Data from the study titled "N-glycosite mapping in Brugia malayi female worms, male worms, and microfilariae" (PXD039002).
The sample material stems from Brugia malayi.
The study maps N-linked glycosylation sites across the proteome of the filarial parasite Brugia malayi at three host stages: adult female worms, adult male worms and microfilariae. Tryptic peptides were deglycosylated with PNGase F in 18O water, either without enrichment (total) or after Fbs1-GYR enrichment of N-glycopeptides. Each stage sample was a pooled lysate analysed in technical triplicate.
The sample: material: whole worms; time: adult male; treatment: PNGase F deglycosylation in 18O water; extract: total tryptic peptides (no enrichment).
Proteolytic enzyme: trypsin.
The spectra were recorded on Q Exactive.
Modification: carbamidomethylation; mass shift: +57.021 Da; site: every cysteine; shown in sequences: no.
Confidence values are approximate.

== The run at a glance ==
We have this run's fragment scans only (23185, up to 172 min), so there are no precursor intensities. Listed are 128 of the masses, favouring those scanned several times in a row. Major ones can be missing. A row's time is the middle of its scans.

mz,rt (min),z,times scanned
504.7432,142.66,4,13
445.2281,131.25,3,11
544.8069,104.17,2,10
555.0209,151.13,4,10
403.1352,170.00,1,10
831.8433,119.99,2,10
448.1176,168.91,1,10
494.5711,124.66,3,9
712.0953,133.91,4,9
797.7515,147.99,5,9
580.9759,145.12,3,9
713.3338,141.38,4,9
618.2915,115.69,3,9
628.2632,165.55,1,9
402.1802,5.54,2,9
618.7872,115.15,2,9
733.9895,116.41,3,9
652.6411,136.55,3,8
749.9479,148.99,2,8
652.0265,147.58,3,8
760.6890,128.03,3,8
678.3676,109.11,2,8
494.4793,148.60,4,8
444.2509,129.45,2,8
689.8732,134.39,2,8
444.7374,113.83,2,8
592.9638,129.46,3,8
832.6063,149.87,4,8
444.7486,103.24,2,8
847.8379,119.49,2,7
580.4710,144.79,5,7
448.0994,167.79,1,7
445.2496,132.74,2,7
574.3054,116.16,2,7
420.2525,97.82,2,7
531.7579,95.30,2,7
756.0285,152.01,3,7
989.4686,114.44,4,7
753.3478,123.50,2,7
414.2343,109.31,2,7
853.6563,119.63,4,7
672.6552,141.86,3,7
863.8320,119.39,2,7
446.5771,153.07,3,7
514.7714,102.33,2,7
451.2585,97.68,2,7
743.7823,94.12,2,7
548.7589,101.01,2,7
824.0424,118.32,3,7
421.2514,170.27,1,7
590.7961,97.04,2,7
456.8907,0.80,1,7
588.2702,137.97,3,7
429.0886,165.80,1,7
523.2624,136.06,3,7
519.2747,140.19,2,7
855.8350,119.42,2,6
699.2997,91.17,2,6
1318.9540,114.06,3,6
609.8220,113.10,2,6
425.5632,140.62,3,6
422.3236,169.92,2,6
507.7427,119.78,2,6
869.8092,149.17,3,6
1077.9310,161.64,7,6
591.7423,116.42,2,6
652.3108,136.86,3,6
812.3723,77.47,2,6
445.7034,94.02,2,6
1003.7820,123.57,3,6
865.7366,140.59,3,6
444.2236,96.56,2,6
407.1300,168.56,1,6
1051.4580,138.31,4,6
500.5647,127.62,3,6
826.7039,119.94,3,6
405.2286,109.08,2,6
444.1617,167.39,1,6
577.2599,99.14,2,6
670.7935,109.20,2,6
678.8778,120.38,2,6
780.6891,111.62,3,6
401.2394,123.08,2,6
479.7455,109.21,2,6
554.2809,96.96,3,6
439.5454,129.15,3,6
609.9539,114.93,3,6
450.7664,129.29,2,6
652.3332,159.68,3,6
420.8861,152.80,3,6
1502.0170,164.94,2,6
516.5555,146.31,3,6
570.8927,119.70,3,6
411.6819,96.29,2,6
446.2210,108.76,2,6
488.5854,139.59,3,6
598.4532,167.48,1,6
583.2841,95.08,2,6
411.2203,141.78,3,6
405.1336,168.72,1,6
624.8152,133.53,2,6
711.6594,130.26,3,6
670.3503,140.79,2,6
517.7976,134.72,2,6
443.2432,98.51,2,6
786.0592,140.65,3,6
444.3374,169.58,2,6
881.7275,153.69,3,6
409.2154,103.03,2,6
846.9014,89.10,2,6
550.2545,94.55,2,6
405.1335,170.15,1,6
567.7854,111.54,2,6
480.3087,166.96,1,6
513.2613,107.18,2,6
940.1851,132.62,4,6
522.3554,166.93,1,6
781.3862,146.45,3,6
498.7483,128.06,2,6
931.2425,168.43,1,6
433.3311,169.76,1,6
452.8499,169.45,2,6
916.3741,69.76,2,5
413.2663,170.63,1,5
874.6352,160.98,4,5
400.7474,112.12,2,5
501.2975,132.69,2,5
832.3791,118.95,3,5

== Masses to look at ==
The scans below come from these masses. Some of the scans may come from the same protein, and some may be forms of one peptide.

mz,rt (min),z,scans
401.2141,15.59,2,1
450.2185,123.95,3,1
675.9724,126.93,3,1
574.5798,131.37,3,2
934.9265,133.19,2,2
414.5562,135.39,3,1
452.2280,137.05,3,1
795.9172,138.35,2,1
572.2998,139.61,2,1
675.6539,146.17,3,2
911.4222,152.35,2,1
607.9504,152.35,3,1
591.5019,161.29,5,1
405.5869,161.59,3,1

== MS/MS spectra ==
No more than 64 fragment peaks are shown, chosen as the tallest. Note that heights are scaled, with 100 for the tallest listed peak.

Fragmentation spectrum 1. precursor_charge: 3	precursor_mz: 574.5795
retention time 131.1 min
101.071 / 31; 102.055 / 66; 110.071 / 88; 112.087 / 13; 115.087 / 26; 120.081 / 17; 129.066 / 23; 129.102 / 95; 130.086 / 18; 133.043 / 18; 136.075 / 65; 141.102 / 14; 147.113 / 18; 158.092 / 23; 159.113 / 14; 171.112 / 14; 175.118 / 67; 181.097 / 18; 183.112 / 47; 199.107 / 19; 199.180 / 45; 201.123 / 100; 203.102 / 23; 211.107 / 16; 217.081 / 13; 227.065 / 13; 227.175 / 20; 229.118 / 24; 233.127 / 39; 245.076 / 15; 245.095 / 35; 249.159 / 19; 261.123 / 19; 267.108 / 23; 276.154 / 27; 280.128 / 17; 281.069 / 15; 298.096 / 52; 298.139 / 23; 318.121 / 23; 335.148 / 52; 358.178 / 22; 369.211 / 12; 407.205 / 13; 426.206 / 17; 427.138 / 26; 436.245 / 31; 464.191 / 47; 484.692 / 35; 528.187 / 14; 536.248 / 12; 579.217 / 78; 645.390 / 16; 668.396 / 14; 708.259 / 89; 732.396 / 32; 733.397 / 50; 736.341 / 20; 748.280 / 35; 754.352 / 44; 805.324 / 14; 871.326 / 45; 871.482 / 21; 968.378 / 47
Candidate peptides: {"ILCHETPYEDECR": "99%"}
Labelled peaks: immonium E at 102.055, immonium H at 110.071, immonium R-NH3 at 112.087, immonium C(cam) at 133.043, immonium Y at 136.075, y1-NH3 at 158.092, int TP-CO at 171.112, y1 at 175.118, int TP-H2O at 181.097, int TP at 199.107, a2 at 199.180, int ED-CO at 217.081, int ED-H2O at 227.065, b2 at 227.175, int PY-CO at 233.127, int ED at 245.076, int PY at 261.123, int HE at 267.108, int CH at 298.096, y2-NH3 at 318.121, y2 at 335.148, b7++ at 426.206, int CHE at 427.138, y3 at 464.191, y7++ at 484.692, int CHET at 528.187, y4 at 579.217, y5 at 708.259, b6-H2O at 736.341, y11++ at 748.280, b6 at 754.352, y6 at 871.326, y7 at 968.378

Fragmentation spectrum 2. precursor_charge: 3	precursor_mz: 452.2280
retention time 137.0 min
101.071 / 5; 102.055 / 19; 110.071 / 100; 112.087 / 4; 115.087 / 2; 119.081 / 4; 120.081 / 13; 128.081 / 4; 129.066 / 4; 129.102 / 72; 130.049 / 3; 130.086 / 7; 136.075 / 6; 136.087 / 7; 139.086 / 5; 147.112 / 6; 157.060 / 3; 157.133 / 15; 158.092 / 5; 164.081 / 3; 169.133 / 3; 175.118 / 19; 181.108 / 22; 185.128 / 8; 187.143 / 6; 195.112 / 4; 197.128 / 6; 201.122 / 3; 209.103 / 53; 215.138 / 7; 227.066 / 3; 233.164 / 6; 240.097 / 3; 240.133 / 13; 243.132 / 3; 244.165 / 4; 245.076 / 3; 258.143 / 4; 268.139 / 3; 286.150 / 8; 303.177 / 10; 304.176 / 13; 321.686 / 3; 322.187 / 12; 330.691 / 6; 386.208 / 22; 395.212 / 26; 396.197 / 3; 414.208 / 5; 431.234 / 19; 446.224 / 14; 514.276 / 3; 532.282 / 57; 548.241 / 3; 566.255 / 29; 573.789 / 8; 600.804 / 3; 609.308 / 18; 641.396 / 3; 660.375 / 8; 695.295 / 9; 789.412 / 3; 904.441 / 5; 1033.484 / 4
Candidate peptides: {"HAIEDEKTQQR": "99%"}
Labelled peaks: immonium Q at 101.071, immonium E at 102.055, immonium H at 110.071, immonium R-NH3 at 112.087, int AI-CO at 157.133, y1-NH3 at 158.092, y1 at 175.118, a2 at 181.108, int AI at 185.128, b2 at 209.103, int IE-CO at 215.138, int ED-H2O at 227.066, int EK-H2O at 240.133, int IE at 243.132, int ED at 245.076, int EK at 258.143, y2-NH3 at 286.150, y2 at 303.177, b3-H2O at 304.176, y5-H2O++ at 321.686, b3 at 322.187, y5++ at 330.691, y6-H2O++ at 386.208, y6++ at 395.212, y3-NH3 at 414.208, y3 at 431.234, parent-H2O+++ at 446.224, y4-H2O at 514.276, y4 at 532.282, b5-H2O at 548.241, b5 at 566.255, y9++ at 573.789, y10++ at 609.308, y5 at 660.375, b6 at 695.295, y6 at 789.412, y7 at 904.441, y8 at 1033.484

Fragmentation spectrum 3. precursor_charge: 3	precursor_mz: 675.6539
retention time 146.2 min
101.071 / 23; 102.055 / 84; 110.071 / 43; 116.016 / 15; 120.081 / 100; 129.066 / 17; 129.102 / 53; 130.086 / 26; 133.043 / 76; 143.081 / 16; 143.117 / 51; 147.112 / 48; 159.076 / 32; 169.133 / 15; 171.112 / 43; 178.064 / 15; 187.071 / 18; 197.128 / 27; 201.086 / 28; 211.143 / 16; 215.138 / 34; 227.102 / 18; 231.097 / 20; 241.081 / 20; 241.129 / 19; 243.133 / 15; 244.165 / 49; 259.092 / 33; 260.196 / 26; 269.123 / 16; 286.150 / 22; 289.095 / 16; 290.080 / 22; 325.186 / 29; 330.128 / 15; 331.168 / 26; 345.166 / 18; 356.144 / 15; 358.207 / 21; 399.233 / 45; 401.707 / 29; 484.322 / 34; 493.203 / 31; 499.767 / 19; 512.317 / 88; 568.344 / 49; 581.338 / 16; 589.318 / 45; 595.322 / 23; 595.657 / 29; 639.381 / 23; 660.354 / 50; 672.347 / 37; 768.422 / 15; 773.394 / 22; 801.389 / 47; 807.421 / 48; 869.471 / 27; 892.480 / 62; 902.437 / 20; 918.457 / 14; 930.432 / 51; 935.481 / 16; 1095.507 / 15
Candidate peptides: {"RELICEECQFAAEELK": "99%"}
Labelled peaks: immonium Q at 101.071, immonium E at 102.055, immonium F at 120.081, y1-H2O at 129.102, y1-NH3 at 130.086, immonium C(cam) at 133.043, y1 at 147.112, y2 at 260.196, b2-NH3 at 269.123, b2 at 286.150, int AEE at 330.128, b3 at 399.233, a4 at 484.322, b4 at 512.317, y5 at 589.318, y6 at 660.354, b5 at 672.347, a6 at 773.394, b6 at 801.389, y7 at 807.421, a7 at 902.437, y8-NH3 at 918.457, b7 at 930.432, y8 at 935.481, y9 at 1095.507

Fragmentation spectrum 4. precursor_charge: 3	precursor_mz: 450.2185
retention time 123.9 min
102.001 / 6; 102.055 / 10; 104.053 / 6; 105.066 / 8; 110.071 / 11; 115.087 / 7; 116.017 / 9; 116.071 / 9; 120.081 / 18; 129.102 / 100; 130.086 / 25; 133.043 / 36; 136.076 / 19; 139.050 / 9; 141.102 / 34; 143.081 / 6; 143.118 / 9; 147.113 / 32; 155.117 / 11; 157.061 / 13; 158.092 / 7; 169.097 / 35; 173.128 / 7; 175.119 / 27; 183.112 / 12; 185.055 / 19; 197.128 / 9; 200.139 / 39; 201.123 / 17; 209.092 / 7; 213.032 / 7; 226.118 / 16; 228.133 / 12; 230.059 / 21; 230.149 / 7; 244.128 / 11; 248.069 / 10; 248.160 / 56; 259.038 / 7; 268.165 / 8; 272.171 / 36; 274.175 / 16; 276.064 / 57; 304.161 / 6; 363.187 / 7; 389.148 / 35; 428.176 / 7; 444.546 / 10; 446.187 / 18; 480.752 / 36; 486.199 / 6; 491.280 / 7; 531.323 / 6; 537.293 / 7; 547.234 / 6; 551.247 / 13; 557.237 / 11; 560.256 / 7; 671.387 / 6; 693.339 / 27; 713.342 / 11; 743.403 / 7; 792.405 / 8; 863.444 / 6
Candidate peptides: {"CDLPAVSDKDTK": "99%"}
Labelled peaks: y2-NH3++ at 116.071, y1-H2O at 129.102, y1-NH3 at 130.086, a1 at 133.043, y1 at 147.113, y2-H2O at 230.149, a2 at 248.069, y2 at 248.160, int PAV at 268.165, b2 at 276.064, y3 at 363.187, b3 at 389.148, parent-NH3+++ at 444.546, int SDKD at 446.187, y9++ at 480.752, b4 at 486.199, y4 at 491.280, y10++ at 537.293, b10++ at 551.247, b5 at 557.237, y6 at 693.339, y7 at 792.405, y8 at 863.444

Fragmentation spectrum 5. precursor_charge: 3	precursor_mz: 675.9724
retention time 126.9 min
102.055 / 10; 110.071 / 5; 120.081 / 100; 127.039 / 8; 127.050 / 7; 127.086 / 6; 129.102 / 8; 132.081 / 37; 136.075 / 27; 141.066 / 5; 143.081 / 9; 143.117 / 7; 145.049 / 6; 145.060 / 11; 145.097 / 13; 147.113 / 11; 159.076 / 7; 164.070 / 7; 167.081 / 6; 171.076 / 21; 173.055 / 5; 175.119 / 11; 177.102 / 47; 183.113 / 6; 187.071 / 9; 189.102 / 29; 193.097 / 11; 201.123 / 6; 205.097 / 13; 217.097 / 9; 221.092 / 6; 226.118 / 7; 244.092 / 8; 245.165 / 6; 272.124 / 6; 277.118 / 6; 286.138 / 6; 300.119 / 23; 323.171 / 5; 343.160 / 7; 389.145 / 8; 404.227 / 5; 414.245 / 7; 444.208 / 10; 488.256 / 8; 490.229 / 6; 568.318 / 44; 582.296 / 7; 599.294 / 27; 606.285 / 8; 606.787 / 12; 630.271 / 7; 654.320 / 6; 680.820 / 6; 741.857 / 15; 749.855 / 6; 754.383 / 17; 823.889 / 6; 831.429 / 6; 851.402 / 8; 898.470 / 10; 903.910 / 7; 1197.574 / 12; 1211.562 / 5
Candidate peptides: unassigned

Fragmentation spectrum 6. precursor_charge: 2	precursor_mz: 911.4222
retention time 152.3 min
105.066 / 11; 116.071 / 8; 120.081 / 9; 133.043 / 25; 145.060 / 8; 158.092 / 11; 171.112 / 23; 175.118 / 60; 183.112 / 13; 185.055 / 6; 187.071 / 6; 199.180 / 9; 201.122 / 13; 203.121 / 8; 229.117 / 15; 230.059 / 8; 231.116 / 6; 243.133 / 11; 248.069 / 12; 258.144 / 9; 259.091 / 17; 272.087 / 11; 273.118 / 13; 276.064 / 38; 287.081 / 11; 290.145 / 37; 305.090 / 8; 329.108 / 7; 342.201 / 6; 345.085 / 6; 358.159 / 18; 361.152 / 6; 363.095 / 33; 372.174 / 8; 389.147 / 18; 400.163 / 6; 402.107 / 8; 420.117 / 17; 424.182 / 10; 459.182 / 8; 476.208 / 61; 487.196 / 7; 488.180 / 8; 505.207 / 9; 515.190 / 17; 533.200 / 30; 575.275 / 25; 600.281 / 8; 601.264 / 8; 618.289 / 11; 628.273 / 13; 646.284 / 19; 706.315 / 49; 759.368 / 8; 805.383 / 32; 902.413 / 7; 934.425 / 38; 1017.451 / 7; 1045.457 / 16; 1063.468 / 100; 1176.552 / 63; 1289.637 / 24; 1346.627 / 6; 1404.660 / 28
Candidate peptides: {"LGSCDLIEEVMVGEDR": "99%"}
Labelled peaks: immonium C(cam) at 133.043, int GS at 145.060, y1-NH3 at 158.092, b2 at 171.112, y1 at 175.118, int GE at 187.071, int DL-CO at 201.122, int VM-CO at 203.121, int DL at 229.117, int SC-H2O at 230.059, int VM at 231.116, int IE at 243.133, int SC at 248.069, b3 at 258.144, int EE at 259.091, y2-NH3 at 273.118, int CD at 276.064, int GSC-H2O at 287.081, y2 at 290.145, int GSC at 305.090, int DLI at 342.201, int SCD-H2O at 345.085, int EEV at 358.159, int SCD at 363.095, int IEE at 372.174, int CDL at 389.147, b4-H2O at 400.163, int GSCD at 420.117, y4-NH3 at 459.182, y4 at 476.208, a5 at 505.207, b5-H2O at 515.190, b5 at 533.200, y5 at 575.275, a6 at 618.289, b6-H2O at 628.273, b6 at 646.284, y6 at 706.315, b7 at 759.368, y7 at 805.383, parent-H2O++ at 902.413, y8 at 934.425, b9 at 1017.451, y9-H2O at 1045.457, y9 at 1063.468, y10 at 1176.552, y11 at 1289.637, b12 at 1346.627, y12 at 1404.660

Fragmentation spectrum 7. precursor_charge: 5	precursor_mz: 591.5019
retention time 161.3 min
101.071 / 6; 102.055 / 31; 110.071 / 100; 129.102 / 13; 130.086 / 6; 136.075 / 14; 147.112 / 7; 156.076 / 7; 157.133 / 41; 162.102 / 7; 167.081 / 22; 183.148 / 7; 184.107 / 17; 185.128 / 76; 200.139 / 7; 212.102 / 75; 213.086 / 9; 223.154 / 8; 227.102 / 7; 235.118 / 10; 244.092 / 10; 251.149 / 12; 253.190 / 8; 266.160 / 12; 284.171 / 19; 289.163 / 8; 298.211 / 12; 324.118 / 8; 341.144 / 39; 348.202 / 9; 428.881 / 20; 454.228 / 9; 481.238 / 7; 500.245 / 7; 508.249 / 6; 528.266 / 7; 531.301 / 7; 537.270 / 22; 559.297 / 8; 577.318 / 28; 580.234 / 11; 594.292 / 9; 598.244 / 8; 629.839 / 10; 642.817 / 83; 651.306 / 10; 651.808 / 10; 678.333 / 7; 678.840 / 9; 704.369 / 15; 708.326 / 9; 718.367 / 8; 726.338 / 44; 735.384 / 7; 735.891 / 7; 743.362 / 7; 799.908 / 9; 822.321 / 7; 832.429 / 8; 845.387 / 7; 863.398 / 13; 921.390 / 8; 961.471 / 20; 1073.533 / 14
Candidate peptides: {"IALPDQIHIQEPNEAPNPLHPESEHK": "99%"}
Labelled peaks: immonium Q at 101.071, immonium E at 102.055, immonium H at 110.071, y1-H2O at 129.102, y1-NH3 at 130.086, y1 at 147.112, a2 at 157.133, int PN-CO at 184.107, b2 at 185.128, int PN at 212.102, int PD at 213.086, int IH-CO at 223.154, int EP at 227.102, int HP at 235.118, int DQ at 244.092, int IH at 251.149, y2-H2O at 266.160, y2 at 284.171, b3 at 298.211, int PDQ at 341.144, int PLH at 348.202, y11+++ at 428.881, int LPDQ at 454.228, y4 at 500.245, int HIQE at 508.249, y9-H2O++ at 528.266, y9++ at 537.270, int PNPLH at 559.297, int PESEH at 580.234, y10++ at 594.292, b11++ at 629.839, y11++ at 642.817, y12++ at 678.333, y12++ M+1 at 678.840, int PDQIHI at 704.369, y6-H2O at 708.326, y6 at 726.338, b13++ at 735.384, b13++ M+1 at 735.891, b14++ at 799.908, y7-H2O at 845.387, y7 at 863.398, y9 at 1073.533

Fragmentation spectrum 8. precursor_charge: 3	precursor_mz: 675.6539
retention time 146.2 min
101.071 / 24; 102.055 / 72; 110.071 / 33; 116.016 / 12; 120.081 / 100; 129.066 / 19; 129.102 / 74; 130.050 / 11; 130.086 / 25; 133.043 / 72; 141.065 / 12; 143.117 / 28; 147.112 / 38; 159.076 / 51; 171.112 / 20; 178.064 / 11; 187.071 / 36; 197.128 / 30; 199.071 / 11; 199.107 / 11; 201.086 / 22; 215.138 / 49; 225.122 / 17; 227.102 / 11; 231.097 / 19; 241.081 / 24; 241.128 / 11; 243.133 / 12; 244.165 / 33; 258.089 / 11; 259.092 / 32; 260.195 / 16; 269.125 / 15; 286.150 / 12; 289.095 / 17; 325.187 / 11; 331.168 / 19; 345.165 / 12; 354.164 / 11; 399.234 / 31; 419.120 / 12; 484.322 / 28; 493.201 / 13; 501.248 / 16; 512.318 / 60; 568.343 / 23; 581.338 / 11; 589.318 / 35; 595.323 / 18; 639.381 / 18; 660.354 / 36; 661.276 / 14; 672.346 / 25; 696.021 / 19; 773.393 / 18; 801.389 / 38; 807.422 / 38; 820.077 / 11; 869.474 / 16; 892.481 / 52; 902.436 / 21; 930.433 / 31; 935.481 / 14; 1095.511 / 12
Same precursor as scan 3 and at about the same time. Shared peaks include that scan's b7, y1, y2, y5, y6, y7, y8 and y9.
Candidate peptides: {"RELICEECQFAAEELK": "99%"}
Labelled peaks: immonium Q at 101.071, immonium E at 102.055, immonium F at 120.081, y1-H2O at 129.102, y1-NH3 at 130.086, immonium C(cam) at 133.043, y1 at 147.112, y2 at 260.195, b2-NH3 at 269.125, b2 at 286.150, b3 at 399.234, int CEE at 419.120, a4 at 484.322, b4 at 512.318, y5 at 589.318, y6 at 660.354, b5 at 672.346, a6 at 773.393, b6 at 801.389, y7 at 807.422, a7 at 902.436, b7 at 930.433, y8 at 935.481, y9 at 1095.511

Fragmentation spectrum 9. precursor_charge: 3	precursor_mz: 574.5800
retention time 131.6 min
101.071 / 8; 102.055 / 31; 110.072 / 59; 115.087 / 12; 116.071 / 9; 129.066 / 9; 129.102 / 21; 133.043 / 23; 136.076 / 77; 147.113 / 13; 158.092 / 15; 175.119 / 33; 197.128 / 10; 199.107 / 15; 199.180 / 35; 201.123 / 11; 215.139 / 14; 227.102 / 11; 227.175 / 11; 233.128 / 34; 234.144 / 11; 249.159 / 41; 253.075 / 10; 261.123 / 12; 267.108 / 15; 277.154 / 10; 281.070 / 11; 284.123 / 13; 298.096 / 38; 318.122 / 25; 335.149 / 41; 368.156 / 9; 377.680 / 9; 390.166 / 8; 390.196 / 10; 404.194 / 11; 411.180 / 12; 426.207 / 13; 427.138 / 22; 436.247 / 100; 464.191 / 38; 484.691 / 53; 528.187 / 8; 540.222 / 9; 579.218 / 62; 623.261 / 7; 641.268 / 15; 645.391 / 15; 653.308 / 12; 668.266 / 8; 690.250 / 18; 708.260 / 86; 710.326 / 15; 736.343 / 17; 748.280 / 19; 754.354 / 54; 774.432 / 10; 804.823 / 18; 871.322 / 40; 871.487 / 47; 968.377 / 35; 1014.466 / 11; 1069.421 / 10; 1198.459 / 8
The same precursor as scan 1. The peaks in common include scan 1's y2, y3, y4, y5, y6, y7, y7++ and y11++.
Candidate peptides: {"ILCHETPYEDECR": "99%"}
Labelled peaks: immonium E at 102.055, immonium H at 110.072, immonium C(cam) at 133.043, immonium Y at 136.076, y1-NH3 at 158.092, y1 at 175.119, int TP at 199.107, a2 at 199.180, b2 at 227.175, int PY-CO at 233.128, int PY at 261.123, int HE at 267.108, int CH at 298.096, y2-NH3 at 318.122, y2 at 335.149, int HET at 368.156, b6++ at 377.680, int PYE at 390.166, int LCH at 411.180, b7++ at 426.207, int CHE at 427.138, y3 at 464.191, y7++ at 484.691, int CHET at 528.187, int LCHE at 540.222, y4 at 579.218, b5 at 653.308, y10++ at 668.266, y5-H2O at 690.250, y5 at 708.260, b6-H2O at 736.343, y11++ at 748.280, b6 at 754.354, y12++ at 804.823, y6 at 871.322, y7 at 968.377, b8 at 1014.466, y8 at 1069.421, y9 at 1198.459

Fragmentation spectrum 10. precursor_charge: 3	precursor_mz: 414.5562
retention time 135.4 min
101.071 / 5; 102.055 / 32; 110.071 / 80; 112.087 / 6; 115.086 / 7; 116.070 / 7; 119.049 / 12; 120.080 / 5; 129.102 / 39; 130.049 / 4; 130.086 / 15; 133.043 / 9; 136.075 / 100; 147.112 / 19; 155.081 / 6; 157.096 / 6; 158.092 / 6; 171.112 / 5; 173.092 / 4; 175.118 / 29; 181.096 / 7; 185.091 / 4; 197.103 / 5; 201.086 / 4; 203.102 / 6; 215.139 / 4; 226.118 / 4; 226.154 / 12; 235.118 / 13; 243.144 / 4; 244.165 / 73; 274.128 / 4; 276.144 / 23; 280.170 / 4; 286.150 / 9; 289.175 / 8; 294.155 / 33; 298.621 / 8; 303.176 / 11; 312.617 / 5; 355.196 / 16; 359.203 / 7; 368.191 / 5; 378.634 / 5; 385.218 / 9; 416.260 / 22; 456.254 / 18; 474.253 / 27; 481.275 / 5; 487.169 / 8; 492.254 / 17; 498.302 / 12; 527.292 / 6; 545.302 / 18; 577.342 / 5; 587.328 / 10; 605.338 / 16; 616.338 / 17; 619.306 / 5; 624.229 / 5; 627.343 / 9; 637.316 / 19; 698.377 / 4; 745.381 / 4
Candidate peptides: {"GVHPTLYTEPK": "99%"}
Labelled peaks: immonium E at 102.055, immonium H at 110.071, a2 at 129.102, y1-NH3 at 130.086, immonium Y at 136.075, y1 at 147.112, b2 at 157.096, int TL at 215.139, y2-H2O at 226.154, int HP at 235.118, y2 at 244.165, b3-H2O at 276.144, b3 at 294.155, b6++ at 303.176, y3-H2O at 355.196, y4 at 474.253, b5 at 492.254, a6 at 577.342, b6-H2O at 587.328, b6 at 605.338, y5-H2O at 619.306, y5 at 637.316
Likely co-fragmented peptide: KNAALEAELQR (3+), giving y1 at 175.118, b2 at 243.144, b4 at 385.218, y3 at 416.260, b5 at 498.302, y4 at 545.302, y5 at 616.338, b6 at 627.343, b7 at 698.377, y6 at 745.381

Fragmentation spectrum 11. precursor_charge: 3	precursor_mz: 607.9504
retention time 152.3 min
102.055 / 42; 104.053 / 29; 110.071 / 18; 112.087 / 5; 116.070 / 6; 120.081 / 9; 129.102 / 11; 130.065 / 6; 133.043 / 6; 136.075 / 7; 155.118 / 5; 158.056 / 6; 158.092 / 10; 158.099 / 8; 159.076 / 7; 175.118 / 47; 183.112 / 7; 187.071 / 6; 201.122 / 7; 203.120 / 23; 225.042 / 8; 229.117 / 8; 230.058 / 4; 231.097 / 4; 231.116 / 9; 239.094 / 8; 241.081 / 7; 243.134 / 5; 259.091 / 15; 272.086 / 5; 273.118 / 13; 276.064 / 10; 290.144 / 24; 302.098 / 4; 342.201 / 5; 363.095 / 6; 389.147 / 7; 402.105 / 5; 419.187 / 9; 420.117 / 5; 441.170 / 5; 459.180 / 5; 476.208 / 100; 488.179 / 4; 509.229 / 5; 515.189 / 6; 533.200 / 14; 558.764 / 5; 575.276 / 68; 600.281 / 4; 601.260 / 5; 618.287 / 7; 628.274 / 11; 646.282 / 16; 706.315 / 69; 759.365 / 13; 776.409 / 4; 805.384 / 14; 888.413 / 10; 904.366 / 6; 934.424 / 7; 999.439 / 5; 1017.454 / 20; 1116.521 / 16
Same neutral mass as scan 6, in a different charge state and at about the same time. Shared peaks include scan 6's b9, y1, y2, y4, y5, y6, y7 and y8.
Candidate peptides: {"LGSCDLIEEVMVGEDR": "98%"}
Labelled peaks: immonium E at 102.055, immonium M at 104.053, immonium R-NH3 at 112.087, immonium C(cam) at 133.043, y1-NH3 at 158.092, int GE-CO at 159.076, y1 at 175.118, int GE at 187.071, int DL-CO at 201.122, int VM-CO at 203.120, int DL at 229.117, int EE-CO at 231.097, int VM at 231.116, int EE-H2O at 241.081, int IE at 243.134, int EE at 259.091, y2-NH3 at 273.118, int CD at 276.064, y2 at 290.144, int GED at 302.098, int DLI at 342.201, int SCD at 363.095, int CDL at 389.147, y3 at 419.187, int GSCD at 420.117, y4-NH3 at 459.180, y4 at 476.208, b5-H2O at 515.189, b5 at 533.200, y5 at 575.276, a6 at 618.287, b6-H2O at 628.274, b6 at 646.282, y6 at 706.315, b7 at 759.365, y7 at 805.384, b8 at 888.413, y8 at 934.424, b9-H2O at 999.439, b9 at 1017.454, b10 at 1116.521

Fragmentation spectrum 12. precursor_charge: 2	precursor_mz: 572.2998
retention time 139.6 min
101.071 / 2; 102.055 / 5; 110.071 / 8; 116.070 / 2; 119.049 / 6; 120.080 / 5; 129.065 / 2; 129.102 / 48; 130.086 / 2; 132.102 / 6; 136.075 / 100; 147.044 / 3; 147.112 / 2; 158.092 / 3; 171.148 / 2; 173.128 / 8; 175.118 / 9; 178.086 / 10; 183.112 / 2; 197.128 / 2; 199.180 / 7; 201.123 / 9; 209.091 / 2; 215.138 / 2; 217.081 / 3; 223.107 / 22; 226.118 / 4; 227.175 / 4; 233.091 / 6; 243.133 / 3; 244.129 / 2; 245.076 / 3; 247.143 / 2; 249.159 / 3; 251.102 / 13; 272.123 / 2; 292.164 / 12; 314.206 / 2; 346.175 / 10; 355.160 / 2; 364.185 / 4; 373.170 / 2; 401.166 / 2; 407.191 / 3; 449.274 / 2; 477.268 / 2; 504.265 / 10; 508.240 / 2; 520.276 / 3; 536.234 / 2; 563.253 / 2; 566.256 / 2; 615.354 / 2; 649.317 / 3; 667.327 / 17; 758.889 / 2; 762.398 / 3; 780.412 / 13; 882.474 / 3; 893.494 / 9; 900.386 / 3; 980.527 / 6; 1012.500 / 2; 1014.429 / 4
Candidate peptides: {"YSLLYKDEL": "99%"}
Labelled peaks: immonium E at 102.055, y1 at 132.102, immonium Y at 136.075, int SL-CO at 173.128, int SL-H2O at 183.112, int LL-CO at 199.180, int SL at 201.123, int DE-CO at 217.081, a2 at 223.107, int LL at 227.175, b2-H2O at 233.091, y2-H2O at 243.133, int KD at 244.129, int DE at 245.076, b2 at 251.102, int YK at 292.164, int SLL at 314.206, b3-H2O at 346.175, int KDE-H2O at 355.160, b3 at 364.185, int KDE at 373.170, int YKD at 407.191, a4 at 449.274, b4 at 477.268, y4 at 504.265, int LYKD at 520.276, int YKDE at 536.234, y5-H2O at 649.317, y5 at 667.327, y6-H2O at 762.398, y6 at 780.412, y7 at 893.494, y8 at 980.527, b8 at 1012.500

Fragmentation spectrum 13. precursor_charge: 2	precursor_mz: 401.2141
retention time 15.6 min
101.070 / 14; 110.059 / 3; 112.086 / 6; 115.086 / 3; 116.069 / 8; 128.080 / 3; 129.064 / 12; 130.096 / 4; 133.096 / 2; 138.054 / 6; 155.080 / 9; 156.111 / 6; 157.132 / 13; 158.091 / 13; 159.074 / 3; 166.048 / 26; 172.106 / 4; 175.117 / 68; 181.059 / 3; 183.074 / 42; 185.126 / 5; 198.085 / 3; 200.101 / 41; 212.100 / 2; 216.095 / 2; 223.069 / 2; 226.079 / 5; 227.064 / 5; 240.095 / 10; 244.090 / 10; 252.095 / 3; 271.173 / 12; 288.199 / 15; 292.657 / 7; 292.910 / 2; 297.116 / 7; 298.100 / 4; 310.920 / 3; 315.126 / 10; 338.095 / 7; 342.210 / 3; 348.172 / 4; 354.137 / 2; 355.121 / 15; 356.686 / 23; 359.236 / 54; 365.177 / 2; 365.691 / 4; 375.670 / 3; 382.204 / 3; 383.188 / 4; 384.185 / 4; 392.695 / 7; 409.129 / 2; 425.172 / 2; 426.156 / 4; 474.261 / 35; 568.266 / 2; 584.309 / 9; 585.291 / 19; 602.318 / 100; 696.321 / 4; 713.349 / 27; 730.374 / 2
Candidate peptides: {"AQQDAIR": "99%"}
Labelled peaks: immonium Q at 101.070, immonium R-NH3 at 112.086, int AI-CO at 157.132, y1-NH3 at 158.091, a2 at 172.106, y1 at 175.117, b2-NH3 at 183.074, int AI at 185.126, b2 at 200.101, int QD-CO at 216.095, int QD at 244.090, y2-NH3 at 271.173, y2 at 288.199, y5-H2O++ at 292.657, int QDA at 315.126, y3-NH3 at 342.210, y6-H2O++ at 356.686, y3 at 359.236, y6++ at 365.691, parent-NH3++ at 392.695, b4-H2O at 425.172, b4-NH3 at 426.156, y4 at 474.261, y5-H2O at 584.309, y5-NH3 at 585.291, y5 at 602.318, y6-NH3 at 713.349, y6 at 730.374

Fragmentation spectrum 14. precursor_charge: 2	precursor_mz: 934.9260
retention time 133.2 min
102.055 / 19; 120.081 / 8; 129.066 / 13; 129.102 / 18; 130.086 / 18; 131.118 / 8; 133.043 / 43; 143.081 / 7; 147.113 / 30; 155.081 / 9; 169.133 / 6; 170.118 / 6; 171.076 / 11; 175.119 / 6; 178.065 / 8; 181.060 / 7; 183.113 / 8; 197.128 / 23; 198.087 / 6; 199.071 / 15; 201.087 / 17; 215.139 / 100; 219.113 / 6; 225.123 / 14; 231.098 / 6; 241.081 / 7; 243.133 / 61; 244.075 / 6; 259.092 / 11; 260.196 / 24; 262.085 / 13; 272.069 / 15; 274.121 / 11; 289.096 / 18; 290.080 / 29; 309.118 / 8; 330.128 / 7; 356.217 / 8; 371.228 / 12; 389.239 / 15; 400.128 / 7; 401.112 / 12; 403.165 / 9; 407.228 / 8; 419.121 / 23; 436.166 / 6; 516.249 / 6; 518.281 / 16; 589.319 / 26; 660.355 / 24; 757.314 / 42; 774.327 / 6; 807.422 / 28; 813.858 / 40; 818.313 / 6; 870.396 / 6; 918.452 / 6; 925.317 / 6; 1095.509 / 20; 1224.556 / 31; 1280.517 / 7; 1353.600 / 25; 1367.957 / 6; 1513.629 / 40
Against scan 3, the neutral mass is about 156.10 Da lighter. Shared peaks include that scan's y1, y2, y5, y6, y7 and y9. Moved by the same mass: that scan's b3 to 243.133 (b2 here), b4 to 356.217 (b3 here), b5 to 516.249 (b4 here), b7 to 774.327 (b6 here).
Candidate peptides: {"ELICEECQFAAEELK": "99%"}
Labelled peaks: a1 at 102.055, immonium F at 120.081, y1-H2O at 129.102, y1-NH3 at 130.086, immonium C(cam) at 133.043, int AA at 143.081, y1 at 147.113, int AE at 201.087, a2 at 215.139, int FA at 219.113, b2-H2O at 225.123, int EE-CO at 231.098, int EE-H2O at 241.081, b2 at 243.133, int EE at 259.092, y2 at 260.196, int CE-CO at 262.085, int CE-H2O at 272.069, int IC at 274.121, int CQ at 289.096, int CE at 290.080, int AEE at 330.128, b3 at 356.217, y3-H2O at 371.228, y3 at 389.239, int CEE-H2O at 401.112, int ICE at 403.165, int CEE at 419.121, int CQF at 436.166, b4 at 516.249, y4 at 518.281, y5 at 589.319, y6 at 660.355, y12++ at 757.314, b6 at 774.327, y7 at 807.422, y13++ at 813.858, y14++ at 870.396, y8-NH3 at 918.452, y9 at 1095.509, y10 at 1224.556, b10 at 1280.517, y11 at 1353.600, y12 at 1513.629

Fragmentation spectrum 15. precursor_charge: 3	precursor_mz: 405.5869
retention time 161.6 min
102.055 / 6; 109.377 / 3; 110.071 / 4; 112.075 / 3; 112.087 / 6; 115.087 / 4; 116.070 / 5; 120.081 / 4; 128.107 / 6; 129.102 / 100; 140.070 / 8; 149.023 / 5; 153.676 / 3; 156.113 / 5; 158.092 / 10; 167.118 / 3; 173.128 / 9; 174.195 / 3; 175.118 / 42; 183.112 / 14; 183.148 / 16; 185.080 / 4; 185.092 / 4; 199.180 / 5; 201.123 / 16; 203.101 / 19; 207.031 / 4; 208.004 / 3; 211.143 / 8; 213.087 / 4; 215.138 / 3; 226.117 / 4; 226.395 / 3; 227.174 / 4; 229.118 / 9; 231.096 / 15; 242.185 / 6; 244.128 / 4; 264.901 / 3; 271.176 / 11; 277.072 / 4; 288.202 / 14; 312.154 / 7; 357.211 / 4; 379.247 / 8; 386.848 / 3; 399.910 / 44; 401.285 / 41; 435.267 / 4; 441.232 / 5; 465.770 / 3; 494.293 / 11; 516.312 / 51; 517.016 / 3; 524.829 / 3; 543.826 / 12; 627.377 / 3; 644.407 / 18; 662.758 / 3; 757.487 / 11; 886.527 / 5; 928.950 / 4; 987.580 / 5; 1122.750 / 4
Candidate peptides: {"KVTELKDLLR": "99%"}
Labelled peaks: immonium E at 102.055, immonium R-NH3 at 112.087, y1-NH3 at 158.092, int VT-CO at 173.128, y1 at 175.118, int VT-H2O at 183.112, int LL-CO at 199.180, int VT at 201.123, int TE-CO at 203.101, b2-NH3 at 211.143, int TE-H2O at 213.087, int LL at 227.174, int DL at 229.118, int TE at 231.096, int LK at 242.185, int KD at 244.128, y2-NH3 at 271.176, y2 at 288.202, int LKD at 357.211, y6++ at 379.247, parent-NH3+++ at 399.910, y3 at 401.285, b4-NH3 at 441.232, y8++ at 494.293, y4 at 516.312, y9++ at 543.826, y5-NH3 at 627.377, y5 at 644.407, y6 at 757.487, y7 at 886.527, y8 at 987.580

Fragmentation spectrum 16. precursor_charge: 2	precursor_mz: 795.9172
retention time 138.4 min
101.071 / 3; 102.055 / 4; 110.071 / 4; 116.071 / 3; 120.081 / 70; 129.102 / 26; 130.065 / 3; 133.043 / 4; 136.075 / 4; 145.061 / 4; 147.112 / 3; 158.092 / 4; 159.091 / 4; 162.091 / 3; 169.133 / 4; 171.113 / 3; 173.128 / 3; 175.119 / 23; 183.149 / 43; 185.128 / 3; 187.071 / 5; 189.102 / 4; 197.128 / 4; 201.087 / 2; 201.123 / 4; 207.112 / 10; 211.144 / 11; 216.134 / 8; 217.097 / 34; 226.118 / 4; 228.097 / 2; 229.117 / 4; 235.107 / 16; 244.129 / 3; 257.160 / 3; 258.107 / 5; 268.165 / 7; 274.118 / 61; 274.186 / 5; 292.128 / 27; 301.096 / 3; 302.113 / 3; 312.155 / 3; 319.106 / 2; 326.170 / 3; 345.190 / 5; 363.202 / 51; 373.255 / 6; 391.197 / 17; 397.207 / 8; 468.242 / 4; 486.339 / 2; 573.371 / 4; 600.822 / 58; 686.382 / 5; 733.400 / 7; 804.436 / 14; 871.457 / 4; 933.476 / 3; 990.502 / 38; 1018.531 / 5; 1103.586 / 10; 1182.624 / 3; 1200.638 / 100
Candidate peptides: {"FSGVPIGEACSIVVR": "99%"}
Labelled peaks: immonium E at 102.055, immonium F at 120.081, immonium C(cam) at 133.043, int SG at 145.061, y1-NH3 at 158.092, int VP-CO at 169.133, int IG at 171.113, int SI-CO at 173.128, y1 at 175.119, int PI-CO at 183.149, int GE at 187.071, int VP at 197.128, int EA at 201.087, int SI at 201.123, a2 at 207.112, int PI at 211.144, b2-H2O at 217.097, int SGV-H2O at 226.118, b2 at 235.107, int SGV at 244.129, y2-NH3 at 257.160, int GEA at 258.107, int PIG at 268.165, b3-H2O at 274.118, y2 at 274.186, b3 at 292.128, int ACS-H2O at 301.096, int ACS at 319.106, a4 at 363.202, y3 at 373.255, b4 at 391.197, int PIGE at 397.207, int PIGEA at 468.242, y4 at 486.339, y5 at 573.371, y11++ at 600.822, y6 at 733.400, y7 at 804.436, y8 at 933.476, y9 at 990.502, y10 at 1103.586, y11-H2O at 1182.624, y11 at 1200.638

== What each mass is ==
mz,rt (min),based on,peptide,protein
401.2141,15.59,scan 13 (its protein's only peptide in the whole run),AQQDAIR,Bma-mtch-1 (rests on one peptide)
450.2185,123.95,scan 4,CDLPAVSDKDTK,Bma-pyk-2.2
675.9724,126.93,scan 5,not assigned,-
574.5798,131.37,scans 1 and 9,ILCHETPYEDECR,bma-spp-10
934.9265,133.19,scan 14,ELICEECQFAAEELK,bma-spp-10
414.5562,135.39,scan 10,GVHPTLYTEPK,Bma-pyk-2.2
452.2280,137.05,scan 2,HAIEDEKTQQR,bma-spp-10
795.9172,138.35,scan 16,FSGVPIGEACSIVVR,bma-cct-2
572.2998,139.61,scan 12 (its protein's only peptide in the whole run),YSLLYKDEL,Bma-erp-44.1 (rests on one peptide)
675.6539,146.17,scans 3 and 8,RELICEECQFAAEELK,bma-spp-10
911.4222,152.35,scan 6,LGSCDLIEEVMVGEDR,bma-cct-2
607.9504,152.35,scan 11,LGSCDLIEEVMVGEDR,bma-cct-2
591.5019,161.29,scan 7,IALPDQIHIQEPNEAPNPLHPESEHK,bma-rps-3
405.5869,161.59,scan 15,KVTELKDLLR,bma-spp-10

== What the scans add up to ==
- Scans 1, 2, 3, 8, 9, 14 and 15: 5 peptides of BMA-SPP-10 (bma-spp-10, A0A1U7F3L5). These scans cover residues 64-86 and 142-168 of its 350 residues.
- Scans 4 and 10: 2 peptides of Pyruvate kinase (Bma-pyk-2.2, A0A0H5S8I5). These scans cover residues 195-206 and 447-457 of its 510 residues.
- Scans 6, 11 and 16: 2 peptides of T-complex protein 1 subunit beta (bma-cct-2, A0A0K0IYP3). These scans cover residues 337-352 and 356-370 of its 529 residues.